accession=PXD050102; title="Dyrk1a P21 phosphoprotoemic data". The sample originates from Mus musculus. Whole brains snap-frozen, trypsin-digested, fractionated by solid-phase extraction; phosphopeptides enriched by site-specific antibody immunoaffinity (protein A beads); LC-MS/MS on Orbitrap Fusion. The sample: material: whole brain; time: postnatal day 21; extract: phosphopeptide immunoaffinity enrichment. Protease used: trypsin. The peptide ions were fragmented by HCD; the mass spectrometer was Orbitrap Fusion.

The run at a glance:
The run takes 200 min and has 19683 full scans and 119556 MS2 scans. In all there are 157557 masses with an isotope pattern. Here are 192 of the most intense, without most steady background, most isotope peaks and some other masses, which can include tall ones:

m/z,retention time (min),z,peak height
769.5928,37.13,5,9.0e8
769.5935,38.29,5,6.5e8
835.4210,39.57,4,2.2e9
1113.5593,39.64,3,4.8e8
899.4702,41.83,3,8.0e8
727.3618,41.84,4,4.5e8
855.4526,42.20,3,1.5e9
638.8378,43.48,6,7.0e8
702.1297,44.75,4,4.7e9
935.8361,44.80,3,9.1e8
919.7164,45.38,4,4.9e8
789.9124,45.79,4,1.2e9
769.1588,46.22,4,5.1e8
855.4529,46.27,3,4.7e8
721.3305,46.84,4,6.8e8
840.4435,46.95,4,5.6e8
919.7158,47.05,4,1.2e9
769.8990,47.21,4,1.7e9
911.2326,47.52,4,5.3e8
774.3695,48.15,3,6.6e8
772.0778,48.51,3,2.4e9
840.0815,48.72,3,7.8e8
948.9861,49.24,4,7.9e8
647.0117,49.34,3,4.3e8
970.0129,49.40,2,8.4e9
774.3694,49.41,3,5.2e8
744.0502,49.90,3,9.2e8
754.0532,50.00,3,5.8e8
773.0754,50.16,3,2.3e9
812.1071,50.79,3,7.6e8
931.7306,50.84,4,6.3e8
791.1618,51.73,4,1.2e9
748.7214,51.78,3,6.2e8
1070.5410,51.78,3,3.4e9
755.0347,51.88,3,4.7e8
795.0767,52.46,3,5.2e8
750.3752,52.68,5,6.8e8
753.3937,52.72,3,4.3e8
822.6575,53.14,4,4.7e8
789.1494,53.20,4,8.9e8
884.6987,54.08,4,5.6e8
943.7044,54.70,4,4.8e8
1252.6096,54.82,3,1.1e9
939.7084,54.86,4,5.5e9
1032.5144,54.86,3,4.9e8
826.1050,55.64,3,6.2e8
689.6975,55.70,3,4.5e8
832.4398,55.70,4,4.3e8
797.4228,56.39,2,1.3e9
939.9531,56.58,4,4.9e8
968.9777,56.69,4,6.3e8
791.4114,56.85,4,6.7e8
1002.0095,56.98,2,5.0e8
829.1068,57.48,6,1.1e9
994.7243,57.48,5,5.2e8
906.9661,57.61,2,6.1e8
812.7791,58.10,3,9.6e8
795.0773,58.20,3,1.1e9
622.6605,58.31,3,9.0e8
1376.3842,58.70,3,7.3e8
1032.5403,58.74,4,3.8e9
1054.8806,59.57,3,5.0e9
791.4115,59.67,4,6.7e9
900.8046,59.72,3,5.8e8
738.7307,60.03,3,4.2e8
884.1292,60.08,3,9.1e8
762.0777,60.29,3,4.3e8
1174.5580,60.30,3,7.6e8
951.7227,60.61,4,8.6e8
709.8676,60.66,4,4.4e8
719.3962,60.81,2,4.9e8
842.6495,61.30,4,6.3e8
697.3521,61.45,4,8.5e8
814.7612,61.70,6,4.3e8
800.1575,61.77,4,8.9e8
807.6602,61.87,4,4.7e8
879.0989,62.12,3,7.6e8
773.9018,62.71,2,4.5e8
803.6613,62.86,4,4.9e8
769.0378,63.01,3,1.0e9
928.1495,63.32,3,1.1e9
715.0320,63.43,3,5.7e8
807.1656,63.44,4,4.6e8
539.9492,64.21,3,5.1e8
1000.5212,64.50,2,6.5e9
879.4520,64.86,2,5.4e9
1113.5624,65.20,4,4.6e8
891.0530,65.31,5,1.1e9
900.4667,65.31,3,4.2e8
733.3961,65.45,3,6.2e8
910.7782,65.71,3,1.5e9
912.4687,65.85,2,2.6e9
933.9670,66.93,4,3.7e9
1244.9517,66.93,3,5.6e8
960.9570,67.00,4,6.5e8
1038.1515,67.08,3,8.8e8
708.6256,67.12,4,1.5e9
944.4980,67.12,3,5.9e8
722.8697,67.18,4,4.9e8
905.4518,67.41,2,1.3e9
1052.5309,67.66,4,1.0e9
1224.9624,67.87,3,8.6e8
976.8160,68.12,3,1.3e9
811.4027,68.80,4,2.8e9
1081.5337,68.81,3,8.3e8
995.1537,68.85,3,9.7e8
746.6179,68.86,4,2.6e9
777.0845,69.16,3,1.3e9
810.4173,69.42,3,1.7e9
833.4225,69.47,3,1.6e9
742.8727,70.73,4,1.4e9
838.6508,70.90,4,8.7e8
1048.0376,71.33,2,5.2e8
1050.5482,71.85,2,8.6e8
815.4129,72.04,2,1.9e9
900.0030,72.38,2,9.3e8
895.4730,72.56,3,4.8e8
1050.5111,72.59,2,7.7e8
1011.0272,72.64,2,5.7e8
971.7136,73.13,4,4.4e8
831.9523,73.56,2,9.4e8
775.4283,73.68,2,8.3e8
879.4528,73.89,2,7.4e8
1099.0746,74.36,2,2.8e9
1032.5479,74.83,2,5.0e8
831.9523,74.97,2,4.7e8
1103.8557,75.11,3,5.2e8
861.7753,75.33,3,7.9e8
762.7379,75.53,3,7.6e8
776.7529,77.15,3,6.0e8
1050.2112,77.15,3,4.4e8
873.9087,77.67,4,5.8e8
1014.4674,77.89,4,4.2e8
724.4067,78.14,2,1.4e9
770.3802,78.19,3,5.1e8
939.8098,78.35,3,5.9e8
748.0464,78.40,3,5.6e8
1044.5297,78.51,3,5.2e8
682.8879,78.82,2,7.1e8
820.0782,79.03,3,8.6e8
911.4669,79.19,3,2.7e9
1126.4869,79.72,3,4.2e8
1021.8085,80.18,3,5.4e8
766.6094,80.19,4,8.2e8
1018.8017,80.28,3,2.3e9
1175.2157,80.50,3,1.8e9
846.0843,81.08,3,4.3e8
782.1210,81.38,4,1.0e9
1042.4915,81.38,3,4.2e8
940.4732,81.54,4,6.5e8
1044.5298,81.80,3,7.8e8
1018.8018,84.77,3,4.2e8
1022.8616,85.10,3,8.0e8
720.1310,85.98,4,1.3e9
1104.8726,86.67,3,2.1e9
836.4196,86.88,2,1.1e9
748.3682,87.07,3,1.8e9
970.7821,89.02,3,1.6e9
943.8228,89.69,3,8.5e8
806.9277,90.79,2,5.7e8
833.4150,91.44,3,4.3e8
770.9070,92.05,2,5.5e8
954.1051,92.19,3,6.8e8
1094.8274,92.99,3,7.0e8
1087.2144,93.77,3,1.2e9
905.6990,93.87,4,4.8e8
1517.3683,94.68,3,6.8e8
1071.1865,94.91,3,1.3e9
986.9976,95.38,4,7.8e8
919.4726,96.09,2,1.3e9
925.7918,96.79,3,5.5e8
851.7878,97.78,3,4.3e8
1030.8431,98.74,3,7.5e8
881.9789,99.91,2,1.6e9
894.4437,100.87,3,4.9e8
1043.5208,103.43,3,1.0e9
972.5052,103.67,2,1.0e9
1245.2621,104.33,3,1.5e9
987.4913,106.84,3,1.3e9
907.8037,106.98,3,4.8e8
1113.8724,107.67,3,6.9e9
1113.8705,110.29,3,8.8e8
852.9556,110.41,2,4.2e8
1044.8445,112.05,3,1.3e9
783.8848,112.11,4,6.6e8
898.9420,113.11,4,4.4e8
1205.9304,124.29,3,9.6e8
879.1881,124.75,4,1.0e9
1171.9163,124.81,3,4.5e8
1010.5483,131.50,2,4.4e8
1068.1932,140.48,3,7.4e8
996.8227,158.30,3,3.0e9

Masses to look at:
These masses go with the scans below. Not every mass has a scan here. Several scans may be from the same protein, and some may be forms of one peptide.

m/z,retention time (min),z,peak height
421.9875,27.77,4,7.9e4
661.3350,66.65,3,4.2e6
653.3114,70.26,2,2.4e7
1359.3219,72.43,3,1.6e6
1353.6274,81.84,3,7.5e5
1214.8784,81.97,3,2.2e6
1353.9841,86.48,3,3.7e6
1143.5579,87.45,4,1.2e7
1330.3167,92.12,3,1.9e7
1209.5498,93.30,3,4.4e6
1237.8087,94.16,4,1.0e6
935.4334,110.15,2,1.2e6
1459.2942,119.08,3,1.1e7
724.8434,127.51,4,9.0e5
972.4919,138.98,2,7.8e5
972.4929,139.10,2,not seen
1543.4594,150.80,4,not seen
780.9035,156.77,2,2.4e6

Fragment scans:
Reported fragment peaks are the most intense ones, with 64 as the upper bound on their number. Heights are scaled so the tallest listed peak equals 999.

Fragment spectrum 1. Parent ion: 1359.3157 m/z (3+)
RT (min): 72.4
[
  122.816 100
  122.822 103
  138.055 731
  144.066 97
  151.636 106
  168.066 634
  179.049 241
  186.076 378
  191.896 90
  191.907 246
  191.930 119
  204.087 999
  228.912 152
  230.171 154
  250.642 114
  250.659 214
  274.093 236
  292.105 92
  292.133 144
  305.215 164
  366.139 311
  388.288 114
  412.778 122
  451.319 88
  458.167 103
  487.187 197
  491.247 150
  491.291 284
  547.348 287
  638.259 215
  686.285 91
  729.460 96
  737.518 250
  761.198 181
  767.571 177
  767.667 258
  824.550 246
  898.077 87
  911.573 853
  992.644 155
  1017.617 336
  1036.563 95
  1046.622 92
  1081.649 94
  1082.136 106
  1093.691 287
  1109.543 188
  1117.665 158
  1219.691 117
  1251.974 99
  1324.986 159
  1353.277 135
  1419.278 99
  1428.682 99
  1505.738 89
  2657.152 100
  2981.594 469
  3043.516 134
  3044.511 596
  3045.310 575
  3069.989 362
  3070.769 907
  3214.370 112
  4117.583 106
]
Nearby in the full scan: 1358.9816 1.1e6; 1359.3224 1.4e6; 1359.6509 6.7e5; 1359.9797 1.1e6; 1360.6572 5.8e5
Fragment ions: 179.05 -> y1 | 292.13 -> y2 | 737.52 -> b1 | 824.55 -> b2 | 412.78 -> b2^2+ | 992.64 -> b4 | 1093.69 -> b5 | 547.35 -> b5^2+ | 911.57 -> b9^2+ | 1017.62 -> b11^2+ | 1081.65 -> b13^2+ | 1419.28 -> b20^2+ | 638.26 -> y6-98 | 729.46 -> int. PQAK[+304.2071] | 305.22 -> tag ion
Candidate sequences:
  [+304.2071]-K[+304.2071]SPATPQAK[+304.2071]PDGAAGM[+15.9949]AAEEEEDEYS[+79.9663]GGLC[+57.0215] via the M+1 peak 0.90

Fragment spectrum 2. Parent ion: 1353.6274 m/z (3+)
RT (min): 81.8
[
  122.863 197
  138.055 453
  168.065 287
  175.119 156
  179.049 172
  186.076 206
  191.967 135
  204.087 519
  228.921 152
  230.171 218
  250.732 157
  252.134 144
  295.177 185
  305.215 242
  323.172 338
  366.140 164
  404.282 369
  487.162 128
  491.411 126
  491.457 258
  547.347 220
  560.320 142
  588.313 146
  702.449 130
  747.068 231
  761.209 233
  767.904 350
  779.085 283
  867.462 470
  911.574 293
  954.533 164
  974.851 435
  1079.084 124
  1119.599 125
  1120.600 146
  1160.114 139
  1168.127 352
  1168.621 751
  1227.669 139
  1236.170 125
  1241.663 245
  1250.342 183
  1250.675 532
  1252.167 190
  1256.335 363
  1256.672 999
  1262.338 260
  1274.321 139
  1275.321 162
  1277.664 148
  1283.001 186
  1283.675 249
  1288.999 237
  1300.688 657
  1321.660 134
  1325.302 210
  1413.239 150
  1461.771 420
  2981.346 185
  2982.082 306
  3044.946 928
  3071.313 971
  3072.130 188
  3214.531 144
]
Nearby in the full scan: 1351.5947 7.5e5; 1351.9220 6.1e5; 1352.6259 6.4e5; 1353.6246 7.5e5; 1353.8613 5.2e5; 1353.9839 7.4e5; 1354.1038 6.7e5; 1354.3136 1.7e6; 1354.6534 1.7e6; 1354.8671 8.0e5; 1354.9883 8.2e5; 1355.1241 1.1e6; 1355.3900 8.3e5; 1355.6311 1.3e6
Fragment ions: 179.05 -> y1 | 547.35 -> b5^2+ | 911.57 -> b9^2+ | 305.22 -> tag ion
Candidate sequences:
  [+304.2071]-K[+304.2071]SPATPQAK[+304.2071]PDGAAGMAAEEEEDEYS[+79.9663]GGLC[+57.0215] 0.35
  [+304.2071]-K[+304.2071]SPATPQAK[+304.2071]PDGAAGMAAEEEEDEY[+79.9663]SGGLC[+57.0215] 0.20
  [+304.2071]-QGSGSRQSPSHVRHGSGSGHSSSHGQHGSGSSYSYSR via the M+1 peak 0.10

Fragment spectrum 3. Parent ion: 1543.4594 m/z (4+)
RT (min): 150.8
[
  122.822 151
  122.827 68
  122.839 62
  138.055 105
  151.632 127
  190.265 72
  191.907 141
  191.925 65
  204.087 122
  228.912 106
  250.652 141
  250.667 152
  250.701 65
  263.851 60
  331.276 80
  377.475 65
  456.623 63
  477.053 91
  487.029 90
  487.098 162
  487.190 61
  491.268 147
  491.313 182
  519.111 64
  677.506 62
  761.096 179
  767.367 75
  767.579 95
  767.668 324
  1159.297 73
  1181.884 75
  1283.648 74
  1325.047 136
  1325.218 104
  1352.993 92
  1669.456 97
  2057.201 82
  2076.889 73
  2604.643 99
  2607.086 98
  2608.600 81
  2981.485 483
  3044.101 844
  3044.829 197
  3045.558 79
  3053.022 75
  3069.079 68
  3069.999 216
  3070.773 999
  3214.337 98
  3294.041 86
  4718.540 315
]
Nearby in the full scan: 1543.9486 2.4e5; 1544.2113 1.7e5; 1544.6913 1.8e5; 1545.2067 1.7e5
Fragment ions: none
Candidate sequences: unidentified

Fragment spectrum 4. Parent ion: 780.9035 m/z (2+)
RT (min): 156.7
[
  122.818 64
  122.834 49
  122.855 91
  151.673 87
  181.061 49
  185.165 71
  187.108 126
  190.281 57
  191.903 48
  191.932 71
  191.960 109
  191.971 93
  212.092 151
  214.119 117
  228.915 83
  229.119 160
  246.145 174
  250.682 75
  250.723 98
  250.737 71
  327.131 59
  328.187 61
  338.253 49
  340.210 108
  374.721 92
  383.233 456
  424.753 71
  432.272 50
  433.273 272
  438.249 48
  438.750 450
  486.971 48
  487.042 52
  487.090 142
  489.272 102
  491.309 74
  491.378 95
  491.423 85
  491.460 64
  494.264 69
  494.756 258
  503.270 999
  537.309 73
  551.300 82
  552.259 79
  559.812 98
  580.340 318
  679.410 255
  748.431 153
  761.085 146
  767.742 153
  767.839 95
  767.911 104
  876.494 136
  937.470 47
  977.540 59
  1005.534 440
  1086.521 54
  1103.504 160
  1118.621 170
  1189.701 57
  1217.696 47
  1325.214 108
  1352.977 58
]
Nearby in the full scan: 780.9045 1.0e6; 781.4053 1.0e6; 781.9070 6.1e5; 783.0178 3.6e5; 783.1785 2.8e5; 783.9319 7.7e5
Fragment ions: 246.15 -> y2 | 433.27 -> b1 | 580.34 -> b2 | 679.41 -> b3 | 1103.50 -> b6 | 229.12 -> y2-17 | 328.19 -> y3-17 | 748.43 -> b4-98 | 876.49 -> b5-98 | 1005.53 -> b6-98 | 1118.62 -> b7-98 | 1217.70 -> b8-98
Candidate sequences:
  [+304.2071]-QFVS[+79.9663]QELVNL 0.99

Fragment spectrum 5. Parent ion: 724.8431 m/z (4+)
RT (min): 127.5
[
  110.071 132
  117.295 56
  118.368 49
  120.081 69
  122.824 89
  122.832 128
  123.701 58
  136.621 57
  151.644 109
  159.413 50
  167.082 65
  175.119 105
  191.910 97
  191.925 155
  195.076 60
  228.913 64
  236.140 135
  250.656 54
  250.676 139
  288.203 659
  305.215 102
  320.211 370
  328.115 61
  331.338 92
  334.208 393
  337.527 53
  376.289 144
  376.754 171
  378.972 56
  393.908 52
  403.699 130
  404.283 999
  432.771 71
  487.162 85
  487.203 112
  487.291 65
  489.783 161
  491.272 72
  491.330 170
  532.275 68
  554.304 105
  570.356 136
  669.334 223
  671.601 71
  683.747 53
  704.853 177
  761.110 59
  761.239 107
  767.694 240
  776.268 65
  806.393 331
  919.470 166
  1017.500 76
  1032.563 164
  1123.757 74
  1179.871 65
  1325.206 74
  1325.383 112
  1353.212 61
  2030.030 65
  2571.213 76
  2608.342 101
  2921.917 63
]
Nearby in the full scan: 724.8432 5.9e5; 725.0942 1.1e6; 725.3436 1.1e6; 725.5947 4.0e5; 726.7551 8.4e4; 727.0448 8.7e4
Fragment ions: 175.12 -> y1 | 288.20 -> y2 | 532.28 -> y4 | 669.33 -> y5 | 806.39 -> y6 | 403.70 -> y6^2+ | 919.47 -> y7 | 1032.56 -> y8 | 404.28 -> b1 | 1017.50 -> y17-98^2+ | 570.36 -> b3-98 | 376.29 -> a1 | 110.07 -> immonium H | 120.08 -> immonium F | 305.22 -> tag ion
Candidate sequences:
  [+304.2071]-VPS[+79.9663]PLT[+79.9663]DEEGDFILIHHEDLR 0.99

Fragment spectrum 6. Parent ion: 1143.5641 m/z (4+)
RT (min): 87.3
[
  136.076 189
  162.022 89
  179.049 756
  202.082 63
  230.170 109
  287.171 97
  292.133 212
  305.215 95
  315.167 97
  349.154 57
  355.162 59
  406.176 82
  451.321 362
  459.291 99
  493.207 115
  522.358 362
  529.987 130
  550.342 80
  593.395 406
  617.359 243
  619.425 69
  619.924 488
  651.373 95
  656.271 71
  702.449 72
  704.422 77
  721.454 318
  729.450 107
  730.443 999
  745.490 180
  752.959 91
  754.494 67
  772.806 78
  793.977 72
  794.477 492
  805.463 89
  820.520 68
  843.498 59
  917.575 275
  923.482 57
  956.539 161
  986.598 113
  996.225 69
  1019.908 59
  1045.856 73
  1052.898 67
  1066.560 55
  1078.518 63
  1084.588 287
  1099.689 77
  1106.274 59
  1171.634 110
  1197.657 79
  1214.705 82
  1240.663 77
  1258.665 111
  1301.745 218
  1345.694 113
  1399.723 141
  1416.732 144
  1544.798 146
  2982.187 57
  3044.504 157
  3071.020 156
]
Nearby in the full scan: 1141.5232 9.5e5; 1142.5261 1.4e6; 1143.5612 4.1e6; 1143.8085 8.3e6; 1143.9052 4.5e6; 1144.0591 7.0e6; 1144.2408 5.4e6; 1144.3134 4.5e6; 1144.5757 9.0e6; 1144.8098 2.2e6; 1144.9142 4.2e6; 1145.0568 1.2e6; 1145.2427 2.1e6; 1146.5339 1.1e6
Fragment ions: 179.05 -> y1 | 292.13 -> y2 | 349.15 -> y3 | 406.18 -> y4 | 493.21 -> y5 | 656.27 -> y6 | 752.96 -> b5^2+ | 805.46 -> b10^3+ | 619.92 -> b3-98^2+ | 794.48 -> b6-98^2+ | 202.08 -> int. SGG | 315.17 -> int. SGGL | 136.08 -> immonium Y | 305.22 -> tag ion
Candidate sequences:
  [+304.2071]-K[+304.2071]K[+304.2071]S[+79.9663]PAT[+79.9663]PQAK[+304.2071]PDGAAGMAAEEEEDEYSGGLC[+57.0215] 0.90

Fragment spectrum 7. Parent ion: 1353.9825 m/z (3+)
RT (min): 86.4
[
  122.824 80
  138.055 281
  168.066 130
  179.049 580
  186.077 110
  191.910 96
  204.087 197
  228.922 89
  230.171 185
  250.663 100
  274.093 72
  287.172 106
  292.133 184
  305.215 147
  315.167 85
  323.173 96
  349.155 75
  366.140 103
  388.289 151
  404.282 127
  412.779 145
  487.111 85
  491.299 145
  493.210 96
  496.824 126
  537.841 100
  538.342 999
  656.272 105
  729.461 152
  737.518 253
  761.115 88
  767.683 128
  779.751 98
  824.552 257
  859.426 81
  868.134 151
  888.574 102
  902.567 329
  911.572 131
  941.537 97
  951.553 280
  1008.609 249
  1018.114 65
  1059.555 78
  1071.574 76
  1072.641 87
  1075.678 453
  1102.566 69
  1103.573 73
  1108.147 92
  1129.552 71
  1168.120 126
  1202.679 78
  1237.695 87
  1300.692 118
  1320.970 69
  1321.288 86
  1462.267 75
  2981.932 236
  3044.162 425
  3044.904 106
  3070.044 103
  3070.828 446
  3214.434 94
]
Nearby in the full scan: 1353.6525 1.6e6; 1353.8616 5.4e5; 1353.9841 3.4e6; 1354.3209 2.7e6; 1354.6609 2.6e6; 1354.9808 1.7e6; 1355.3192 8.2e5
Fragment ions: 179.05 -> y1 | 292.13 -> y2 | 349.16 -> y3 | 493.21 -> y5 | 656.27 -> y6 | 737.52 -> b1 | 824.55 -> b2 | 412.78 -> b2^2+ | 496.82 -> b4^2+ | 951.55 -> b9^2+ | 1075.68 -> b5-98 | 538.34 -> b5-98^2+ | 902.57 -> b9-98^2+ | 1008.61 -> b11-98^2+ | 1072.64 -> b13-98^2+ | 1108.15 -> b14-98^2+ | 315.17 -> int. SGGL | 729.46 -> int. PQAK[+304.2071] | 941.54 -> int. PQAK[+304.2071]PD | 305.22 -> tag ion
Candidate sequences:
  [+304.2071]-K[+304.2071]SPAT[+79.9663]PQAK[+304.2071]PDGAAGMAAEEEEDEYSGGLC[+57.0215] via the M+1 peak 0.90

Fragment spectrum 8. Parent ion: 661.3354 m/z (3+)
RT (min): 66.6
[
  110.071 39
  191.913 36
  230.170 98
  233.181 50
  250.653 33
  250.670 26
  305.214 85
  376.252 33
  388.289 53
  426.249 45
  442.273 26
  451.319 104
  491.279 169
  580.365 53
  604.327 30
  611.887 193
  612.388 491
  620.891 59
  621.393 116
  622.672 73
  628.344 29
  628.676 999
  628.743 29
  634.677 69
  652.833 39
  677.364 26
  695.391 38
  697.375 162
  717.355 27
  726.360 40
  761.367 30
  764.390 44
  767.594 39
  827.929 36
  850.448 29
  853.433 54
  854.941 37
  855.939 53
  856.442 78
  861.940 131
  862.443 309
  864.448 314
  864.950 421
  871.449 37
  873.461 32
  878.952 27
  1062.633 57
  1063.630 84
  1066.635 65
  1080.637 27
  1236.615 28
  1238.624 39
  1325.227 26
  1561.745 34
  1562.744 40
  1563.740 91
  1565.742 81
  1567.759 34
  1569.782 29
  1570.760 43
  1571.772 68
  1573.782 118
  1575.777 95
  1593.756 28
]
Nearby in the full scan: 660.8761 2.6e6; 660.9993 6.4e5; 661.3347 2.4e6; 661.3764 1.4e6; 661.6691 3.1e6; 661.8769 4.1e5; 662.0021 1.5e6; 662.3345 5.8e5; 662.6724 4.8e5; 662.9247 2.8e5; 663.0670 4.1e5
Fragment ions: 451.32 -> y1 | 580.37 -> y2 | 695.39 -> y3 | 426.25 -> y4^2+ | 376.25 -> b1 | 491.28 -> b2 | 677.36 -> b3 | 764.39 -> b4 | 697.38 -> y9-98^2+ | 652.83 -> b9-98^2+ | 717.36 -> b10-98^2+ | 628.68 -> prec-98^3+ | 305.21 -> tag ion
Candidate sequences:
  [+304.2071]-ADWSS[+79.9663]LSRDEK[+304.2071] 0.55
  [+304.2071]-ADWSSLS[+79.9663]RDEK[+304.2071] 0.40

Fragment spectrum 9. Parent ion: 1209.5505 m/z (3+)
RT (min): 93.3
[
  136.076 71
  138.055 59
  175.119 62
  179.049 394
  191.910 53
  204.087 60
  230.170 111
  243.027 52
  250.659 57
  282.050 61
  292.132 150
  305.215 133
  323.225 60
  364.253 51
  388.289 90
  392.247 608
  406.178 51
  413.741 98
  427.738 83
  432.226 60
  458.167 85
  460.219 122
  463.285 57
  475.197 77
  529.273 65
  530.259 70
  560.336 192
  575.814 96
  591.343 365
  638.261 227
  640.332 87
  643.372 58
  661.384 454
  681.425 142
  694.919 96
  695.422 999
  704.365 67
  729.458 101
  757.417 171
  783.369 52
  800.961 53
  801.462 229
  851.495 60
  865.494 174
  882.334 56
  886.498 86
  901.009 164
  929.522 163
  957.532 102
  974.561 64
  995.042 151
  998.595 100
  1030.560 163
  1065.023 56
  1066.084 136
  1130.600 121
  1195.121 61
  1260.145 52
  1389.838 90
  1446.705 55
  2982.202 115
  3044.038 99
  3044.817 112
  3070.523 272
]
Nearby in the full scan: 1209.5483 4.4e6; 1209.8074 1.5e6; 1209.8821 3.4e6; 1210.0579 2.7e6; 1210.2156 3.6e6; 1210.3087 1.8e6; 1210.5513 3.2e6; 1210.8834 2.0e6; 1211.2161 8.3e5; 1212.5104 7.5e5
Compared with scan 6, the neutral mass is about 944.60 Da lighter. The peaks in common include that scan's y1, y2 and y4.
Fragment ions: 179.05 -> y1 | 292.13 -> y2 | 406.18 -> y4 | 392.25 -> b1 | 560.34 -> b3 | 661.38 -> b4 | 886.50 -> b6 | 957.53 -> b7 | 1389.84 -> b8 | 695.42 -> b8^2+ | 801.46 -> b10^2+ | 865.49 -> b12^2+ | 901.01 -> b13^2+ | 929.52 -> b14^2+ | 995.04 -> b15^2+ | 1030.56 -> b16^2+ | 1066.08 -> b17^2+ | 1130.60 -> b18^2+ | 1195.12 -> b19^2+ | 475.20 -> y5-98 | 638.26 -> y6-98 | 882.33 -> y8-98 | 643.37 -> b4-18 | 364.25 -> a1 | 282.05 -> int. S[+79.9663]GG | 729.46 -> int. PQAK[+304.2071] | 136.08 -> immonium Y | 305.22 -> tag ion
Candidate sequences:
  [+304.2071]-SPATPQAK[+304.2071]PDGAAGMAAEEEEDEYS[+79.9663]GGLC[+57.0215] 0.95

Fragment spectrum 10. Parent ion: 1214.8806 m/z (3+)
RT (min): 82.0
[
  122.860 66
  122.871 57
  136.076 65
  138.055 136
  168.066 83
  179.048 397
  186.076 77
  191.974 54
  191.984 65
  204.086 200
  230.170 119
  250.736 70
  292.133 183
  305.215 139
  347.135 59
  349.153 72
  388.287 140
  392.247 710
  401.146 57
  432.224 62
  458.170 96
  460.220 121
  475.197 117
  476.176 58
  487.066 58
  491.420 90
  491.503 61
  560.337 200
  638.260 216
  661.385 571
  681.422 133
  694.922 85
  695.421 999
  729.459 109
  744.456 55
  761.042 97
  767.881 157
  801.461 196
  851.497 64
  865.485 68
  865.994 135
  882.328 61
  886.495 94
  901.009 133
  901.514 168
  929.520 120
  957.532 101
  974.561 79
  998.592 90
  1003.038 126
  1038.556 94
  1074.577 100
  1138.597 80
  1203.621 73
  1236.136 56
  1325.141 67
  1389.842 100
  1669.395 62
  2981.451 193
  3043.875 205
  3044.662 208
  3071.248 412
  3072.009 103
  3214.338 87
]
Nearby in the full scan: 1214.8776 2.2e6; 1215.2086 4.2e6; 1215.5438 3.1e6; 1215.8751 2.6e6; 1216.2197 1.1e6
Against scan 9, this peptide measures about 15.99 Da heavier. The peaks in common include scan 9's b8, b8^2+, b10^2+, b12^2+, b13^2+, b14^2+, y1 and y2. Shifted by that mass, divided by the ion's charge: scan 9's b15^2+ to 1003.04, b16^2+ to 1038.56, b18^2+ to 1138.60.
Fragment ions: 179.05 -> y1 | 292.13 -> y2 | 349.15 -> y3 | 392.25 -> b1 | 560.34 -> b3 | 661.39 -> b4 | 886.50 -> b6 | 957.53 -> b7 | 1389.84 -> b8 | 695.42 -> b8^2+ | 801.46 -> b10^2+ | 865.49 -> b12^2+ | 901.01 -> b13^2+ | 929.52 -> b14^2+ | 1003.04 -> b15^2+ | 1038.56 -> b16^2+ | 1138.60 -> b18^2+ | 475.20 -> y5-98 | 638.26 -> y6-98 | 882.33 -> y8-98 | 729.46 -> int. PQAK[+304.2071] | 136.08 -> immonium Y | 305.22 -> tag ion | 865.99 -> b12^2+ isotope | 901.51 -> b13^2+ isotope
Candidate sequences:
  [+304.2071]-SPATPQAK[+304.2071]PDGAAGM[+15.9949]AAEEEEDEYS[+79.9663]GGLC[+57.0215] 0.98

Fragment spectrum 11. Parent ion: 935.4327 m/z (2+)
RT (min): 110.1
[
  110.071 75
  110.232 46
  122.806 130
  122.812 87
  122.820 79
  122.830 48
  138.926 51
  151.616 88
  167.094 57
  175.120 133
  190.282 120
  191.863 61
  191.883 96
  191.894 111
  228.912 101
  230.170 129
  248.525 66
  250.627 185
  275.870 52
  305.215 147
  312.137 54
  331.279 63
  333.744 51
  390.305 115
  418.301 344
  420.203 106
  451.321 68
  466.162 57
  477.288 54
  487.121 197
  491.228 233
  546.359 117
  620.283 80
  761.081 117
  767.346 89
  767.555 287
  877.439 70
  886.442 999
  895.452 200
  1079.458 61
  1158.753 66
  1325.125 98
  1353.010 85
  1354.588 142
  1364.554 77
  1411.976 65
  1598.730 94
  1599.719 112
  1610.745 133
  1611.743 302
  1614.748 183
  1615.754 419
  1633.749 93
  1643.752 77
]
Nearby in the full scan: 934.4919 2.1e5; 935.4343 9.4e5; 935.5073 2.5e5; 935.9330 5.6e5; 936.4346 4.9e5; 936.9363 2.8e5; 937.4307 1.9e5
Fragment ions: 175.12 -> y1 | 420.20 -> y3 | 620.28 -> y5 | 767.35 -> y6 | 418.30 -> b1 | 546.36 -> b2 | 1079.46 -> y9-98 | 1354.59 -> y11-98 | 390.31 -> a1 | 886.44 -> prec-98^2+ | 305.22 -> tag ion
Candidate sequences:
  [+304.2071]-IQFNES[+79.9663]FAEMNR 0.95

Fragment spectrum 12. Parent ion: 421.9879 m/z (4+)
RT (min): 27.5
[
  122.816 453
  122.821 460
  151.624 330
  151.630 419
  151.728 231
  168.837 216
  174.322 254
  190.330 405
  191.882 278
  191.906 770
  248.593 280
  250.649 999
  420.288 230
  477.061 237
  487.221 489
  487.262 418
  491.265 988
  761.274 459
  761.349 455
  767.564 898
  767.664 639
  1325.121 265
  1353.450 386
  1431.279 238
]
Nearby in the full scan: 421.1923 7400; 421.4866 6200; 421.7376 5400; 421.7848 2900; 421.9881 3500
Fragment ions: none
Candidate sequences: no confident match

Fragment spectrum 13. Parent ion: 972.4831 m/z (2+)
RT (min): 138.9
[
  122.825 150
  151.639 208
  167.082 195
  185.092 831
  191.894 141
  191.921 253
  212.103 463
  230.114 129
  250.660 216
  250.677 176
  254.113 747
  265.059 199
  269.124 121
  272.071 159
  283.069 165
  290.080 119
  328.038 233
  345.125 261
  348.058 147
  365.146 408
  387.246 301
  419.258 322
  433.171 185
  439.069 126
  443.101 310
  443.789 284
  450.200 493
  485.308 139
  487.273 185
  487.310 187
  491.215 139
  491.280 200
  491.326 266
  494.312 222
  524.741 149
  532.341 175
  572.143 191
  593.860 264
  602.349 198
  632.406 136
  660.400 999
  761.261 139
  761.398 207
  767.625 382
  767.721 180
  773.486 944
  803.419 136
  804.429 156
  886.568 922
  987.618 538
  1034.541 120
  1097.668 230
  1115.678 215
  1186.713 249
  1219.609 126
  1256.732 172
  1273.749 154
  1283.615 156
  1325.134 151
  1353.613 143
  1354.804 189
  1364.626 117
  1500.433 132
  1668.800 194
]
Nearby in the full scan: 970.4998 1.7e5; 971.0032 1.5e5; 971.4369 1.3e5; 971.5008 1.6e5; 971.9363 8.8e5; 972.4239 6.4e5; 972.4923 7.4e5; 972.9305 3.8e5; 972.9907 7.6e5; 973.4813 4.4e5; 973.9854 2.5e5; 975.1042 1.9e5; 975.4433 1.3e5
Fragment ions: 283.07 -> y2 | 443.10 -> y3 | 572.14 -> y4 | 419.26 -> b1 | 532.34 -> b2 | 660.40 -> b3 | 773.49 -> b4 | 886.57 -> b5 | 987.62 -> b6 | 1115.68 -> b7 | 1186.71 -> b8 | 1273.75 -> b9 | 185.09 -> y2-98 | 265.06 -> y2-18 | 345.13 -> y3-98 | 1097.67 -> b7-18 | 1354.80 -> b10-18 | 632.41 -> a3 | 212.10 -> int. TQ-18 | 230.11 -> int. TQ | 272.07 -> int. EC[+57.0215]-18 | 290.08 -> int. EC[+57.0215] | 328.04 -> int. C[+57.0215]S[+79.9663]
Candidate sequences:
  [+304.2071]-NLQLLTQASVEC[+57.0215]S[+79.9663]P 0.99

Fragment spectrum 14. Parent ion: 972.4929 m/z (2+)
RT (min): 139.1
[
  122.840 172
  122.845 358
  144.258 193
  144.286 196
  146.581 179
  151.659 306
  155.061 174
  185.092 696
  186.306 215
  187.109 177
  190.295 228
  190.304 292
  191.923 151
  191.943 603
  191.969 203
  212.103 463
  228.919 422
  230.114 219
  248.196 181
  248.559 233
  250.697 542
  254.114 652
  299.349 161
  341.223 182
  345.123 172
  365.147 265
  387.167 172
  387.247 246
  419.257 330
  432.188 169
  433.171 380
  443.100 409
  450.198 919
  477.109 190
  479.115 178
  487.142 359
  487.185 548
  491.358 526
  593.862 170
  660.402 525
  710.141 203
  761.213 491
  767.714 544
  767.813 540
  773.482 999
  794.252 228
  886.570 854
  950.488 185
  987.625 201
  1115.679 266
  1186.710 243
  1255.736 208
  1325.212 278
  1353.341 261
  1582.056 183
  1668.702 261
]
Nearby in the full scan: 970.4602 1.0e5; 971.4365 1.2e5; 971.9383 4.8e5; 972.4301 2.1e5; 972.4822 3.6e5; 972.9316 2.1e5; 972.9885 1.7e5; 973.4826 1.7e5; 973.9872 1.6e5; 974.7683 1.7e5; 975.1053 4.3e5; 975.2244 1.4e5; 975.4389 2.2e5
Same precursor as scan 13 and at about the same time. Shared peaks include scan 13's b1, b3, b4, b5, b6, b7, b8 and y3.
Fragment ions: 443.10 -> y3 | 419.26 -> b1 | 660.40 -> b3 | 773.48 -> b4 | 886.57 -> b5 | 987.63 -> b6 | 1115.68 -> b7 | 1186.71 -> b8 | 185.09 -> y2-98 | 345.12 -> y3-98 | 1255.74 -> b9-18
Candidate sequences:
  [+304.2071]-NLQLLTQASVEC[+57.0215]S[+79.9663]P 0.90

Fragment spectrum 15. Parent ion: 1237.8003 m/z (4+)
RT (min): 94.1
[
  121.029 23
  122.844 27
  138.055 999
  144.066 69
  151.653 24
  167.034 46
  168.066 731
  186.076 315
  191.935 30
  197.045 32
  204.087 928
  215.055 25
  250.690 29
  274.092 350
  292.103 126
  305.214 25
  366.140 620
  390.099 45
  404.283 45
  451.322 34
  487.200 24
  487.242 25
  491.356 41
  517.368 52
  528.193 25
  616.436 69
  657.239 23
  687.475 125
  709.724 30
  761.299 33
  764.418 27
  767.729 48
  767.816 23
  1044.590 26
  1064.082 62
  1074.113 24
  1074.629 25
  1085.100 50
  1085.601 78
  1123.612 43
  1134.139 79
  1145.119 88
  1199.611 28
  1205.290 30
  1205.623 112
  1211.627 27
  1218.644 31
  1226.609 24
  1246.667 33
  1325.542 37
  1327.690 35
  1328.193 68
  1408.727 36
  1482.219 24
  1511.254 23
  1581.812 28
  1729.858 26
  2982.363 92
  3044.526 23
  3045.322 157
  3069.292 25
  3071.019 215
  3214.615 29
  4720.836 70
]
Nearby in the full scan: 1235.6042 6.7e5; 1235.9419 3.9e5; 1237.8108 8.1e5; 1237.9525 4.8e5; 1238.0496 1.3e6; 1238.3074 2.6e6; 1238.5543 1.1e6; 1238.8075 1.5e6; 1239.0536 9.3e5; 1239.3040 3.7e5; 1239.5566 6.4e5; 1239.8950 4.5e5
Fragment ions: none
Candidate sequences: not identified

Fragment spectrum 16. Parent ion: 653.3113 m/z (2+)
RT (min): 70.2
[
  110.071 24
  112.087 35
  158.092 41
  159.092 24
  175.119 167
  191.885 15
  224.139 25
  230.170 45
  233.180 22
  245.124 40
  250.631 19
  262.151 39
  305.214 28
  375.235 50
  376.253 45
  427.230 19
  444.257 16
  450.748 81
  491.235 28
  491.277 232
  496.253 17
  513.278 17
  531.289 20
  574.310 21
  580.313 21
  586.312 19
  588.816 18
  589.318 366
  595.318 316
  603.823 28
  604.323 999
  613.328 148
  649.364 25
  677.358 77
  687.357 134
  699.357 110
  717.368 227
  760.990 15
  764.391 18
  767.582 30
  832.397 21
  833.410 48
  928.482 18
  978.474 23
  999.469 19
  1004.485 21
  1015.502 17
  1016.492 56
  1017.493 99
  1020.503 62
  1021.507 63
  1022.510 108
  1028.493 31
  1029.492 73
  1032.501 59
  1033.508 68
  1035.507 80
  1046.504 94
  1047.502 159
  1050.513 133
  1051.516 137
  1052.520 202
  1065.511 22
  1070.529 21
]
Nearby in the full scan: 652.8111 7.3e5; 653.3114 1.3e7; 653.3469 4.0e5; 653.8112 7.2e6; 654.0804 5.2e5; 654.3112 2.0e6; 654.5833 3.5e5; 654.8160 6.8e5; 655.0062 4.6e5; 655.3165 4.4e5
Fragment ions: 175.12 -> y1 | 262.15 -> y2 | 375.24 -> y3 | 376.25 -> b1 | 491.28 -> b2 | 677.36 -> b3 | 764.39 -> b4 | 158.09 -> y1-17 | 245.12 -> y2-17 | 444.26 -> y4-98 | 531.29 -> y5-98 | 717.37 -> y6-98 | 832.40 -> y7-98 | 833.41 -> b5-98 | 649.36 -> a3 | 604.32 -> prec-98^2+ | 112.09 -> immonium R-17 | 159.09 -> immonium W | 305.21 -> tag ion
Candidate sequences:
  [+304.2071]-ADWSS[+79.9663]LSR 0.98

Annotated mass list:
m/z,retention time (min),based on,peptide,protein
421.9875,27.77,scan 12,unknown,-
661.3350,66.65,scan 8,[+304.2071]-ADWSS[+79.9663]LSRDEK[+304.2071] (site uncertain),Cox4i1
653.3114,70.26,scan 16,[+304.2071]-ADWSS[+79.9663]LSR,Cox4i1
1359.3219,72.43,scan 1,[+304.2071]-K[+304.2071]SPATPQAK[+304.2071]PDGAAGM[+15.9949]AAEEEEDEYS[+79.9663]GGLC[+57.0215] via the M+1 peak,Napg
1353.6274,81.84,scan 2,[+304.2071]-K[+304.2071]SPATPQAK[+304.2071]PDGAAGMAAEEEEDEYS[+79.9663]GGLC[+57.0215] (only a guess),"Napg, if the peptide is right"
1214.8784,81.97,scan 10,[+304.2071]-SPATPQAK[+304.2071]PDGAAGM[+15.9949]AAEEEEDEYS[+79.9663]GGLC[+57.0215],Napg
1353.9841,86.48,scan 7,[+304.2071]-K[+304.2071]SPAT[+79.9663]PQAK[+304.2071]PDGAAGMAAEEEEDEYSGGLC[+57.0215] via the M+1 peak,Napg
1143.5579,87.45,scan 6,[+304.2071]-K[+304.2071]K[+304.2071]S[+79.9663]PAT[+79.9663]PQAK[+304.2071]PDGAAGMAAEEEEDEYSGGLC[+57.0215],Napg
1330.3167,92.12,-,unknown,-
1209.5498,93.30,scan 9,[+304.2071]-SPATPQAK[+304.2071]PDGAAGMAAEEEEDEYS[+79.9663]GGLC[+57.0215],Napg
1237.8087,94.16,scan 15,unknown,-
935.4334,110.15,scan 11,[+304.2071]-IQFNES[+79.9663]FAEMNR,Cox4i1
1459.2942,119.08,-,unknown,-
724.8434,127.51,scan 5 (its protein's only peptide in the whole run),[+304.2071]-VPS[+79.9663]PLT[+79.9663]DEEGDFILIHHEDLR,Cc2d1b (rests on one peptide)
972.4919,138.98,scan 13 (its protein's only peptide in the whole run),[+304.2071]-NLQLLTQASVEC[+57.0215]S[+79.9663]P,Samd12 (rests on one peptide)
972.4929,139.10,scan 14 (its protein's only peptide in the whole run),[+304.2071]-NLQLLTQASVEC[+57.0215]S[+79.9663]P,Samd12 (rests on one peptide)
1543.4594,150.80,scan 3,unknown,-
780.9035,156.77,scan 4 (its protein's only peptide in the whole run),[+304.2071]-QFVS[+79.9663]QELVNL,Abhd17b (rests on one peptide)

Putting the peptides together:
- Scans 1, 6, 7, 9 and 10: 3 peptides of Gamma-soluble NSF attachment protein (Napg, Q9CWZ7). These scans cover residues 282-312 of its 312 residues. Scan 2 may belong here too.
- Scans 8, 11 and 16: 3 peptides of Cytochrome c oxidase subunit 4 isoform 1, mitochondrial (Cox4i1, P19783). These scans cover residues 68-78 and 84-95 of its 169 residues.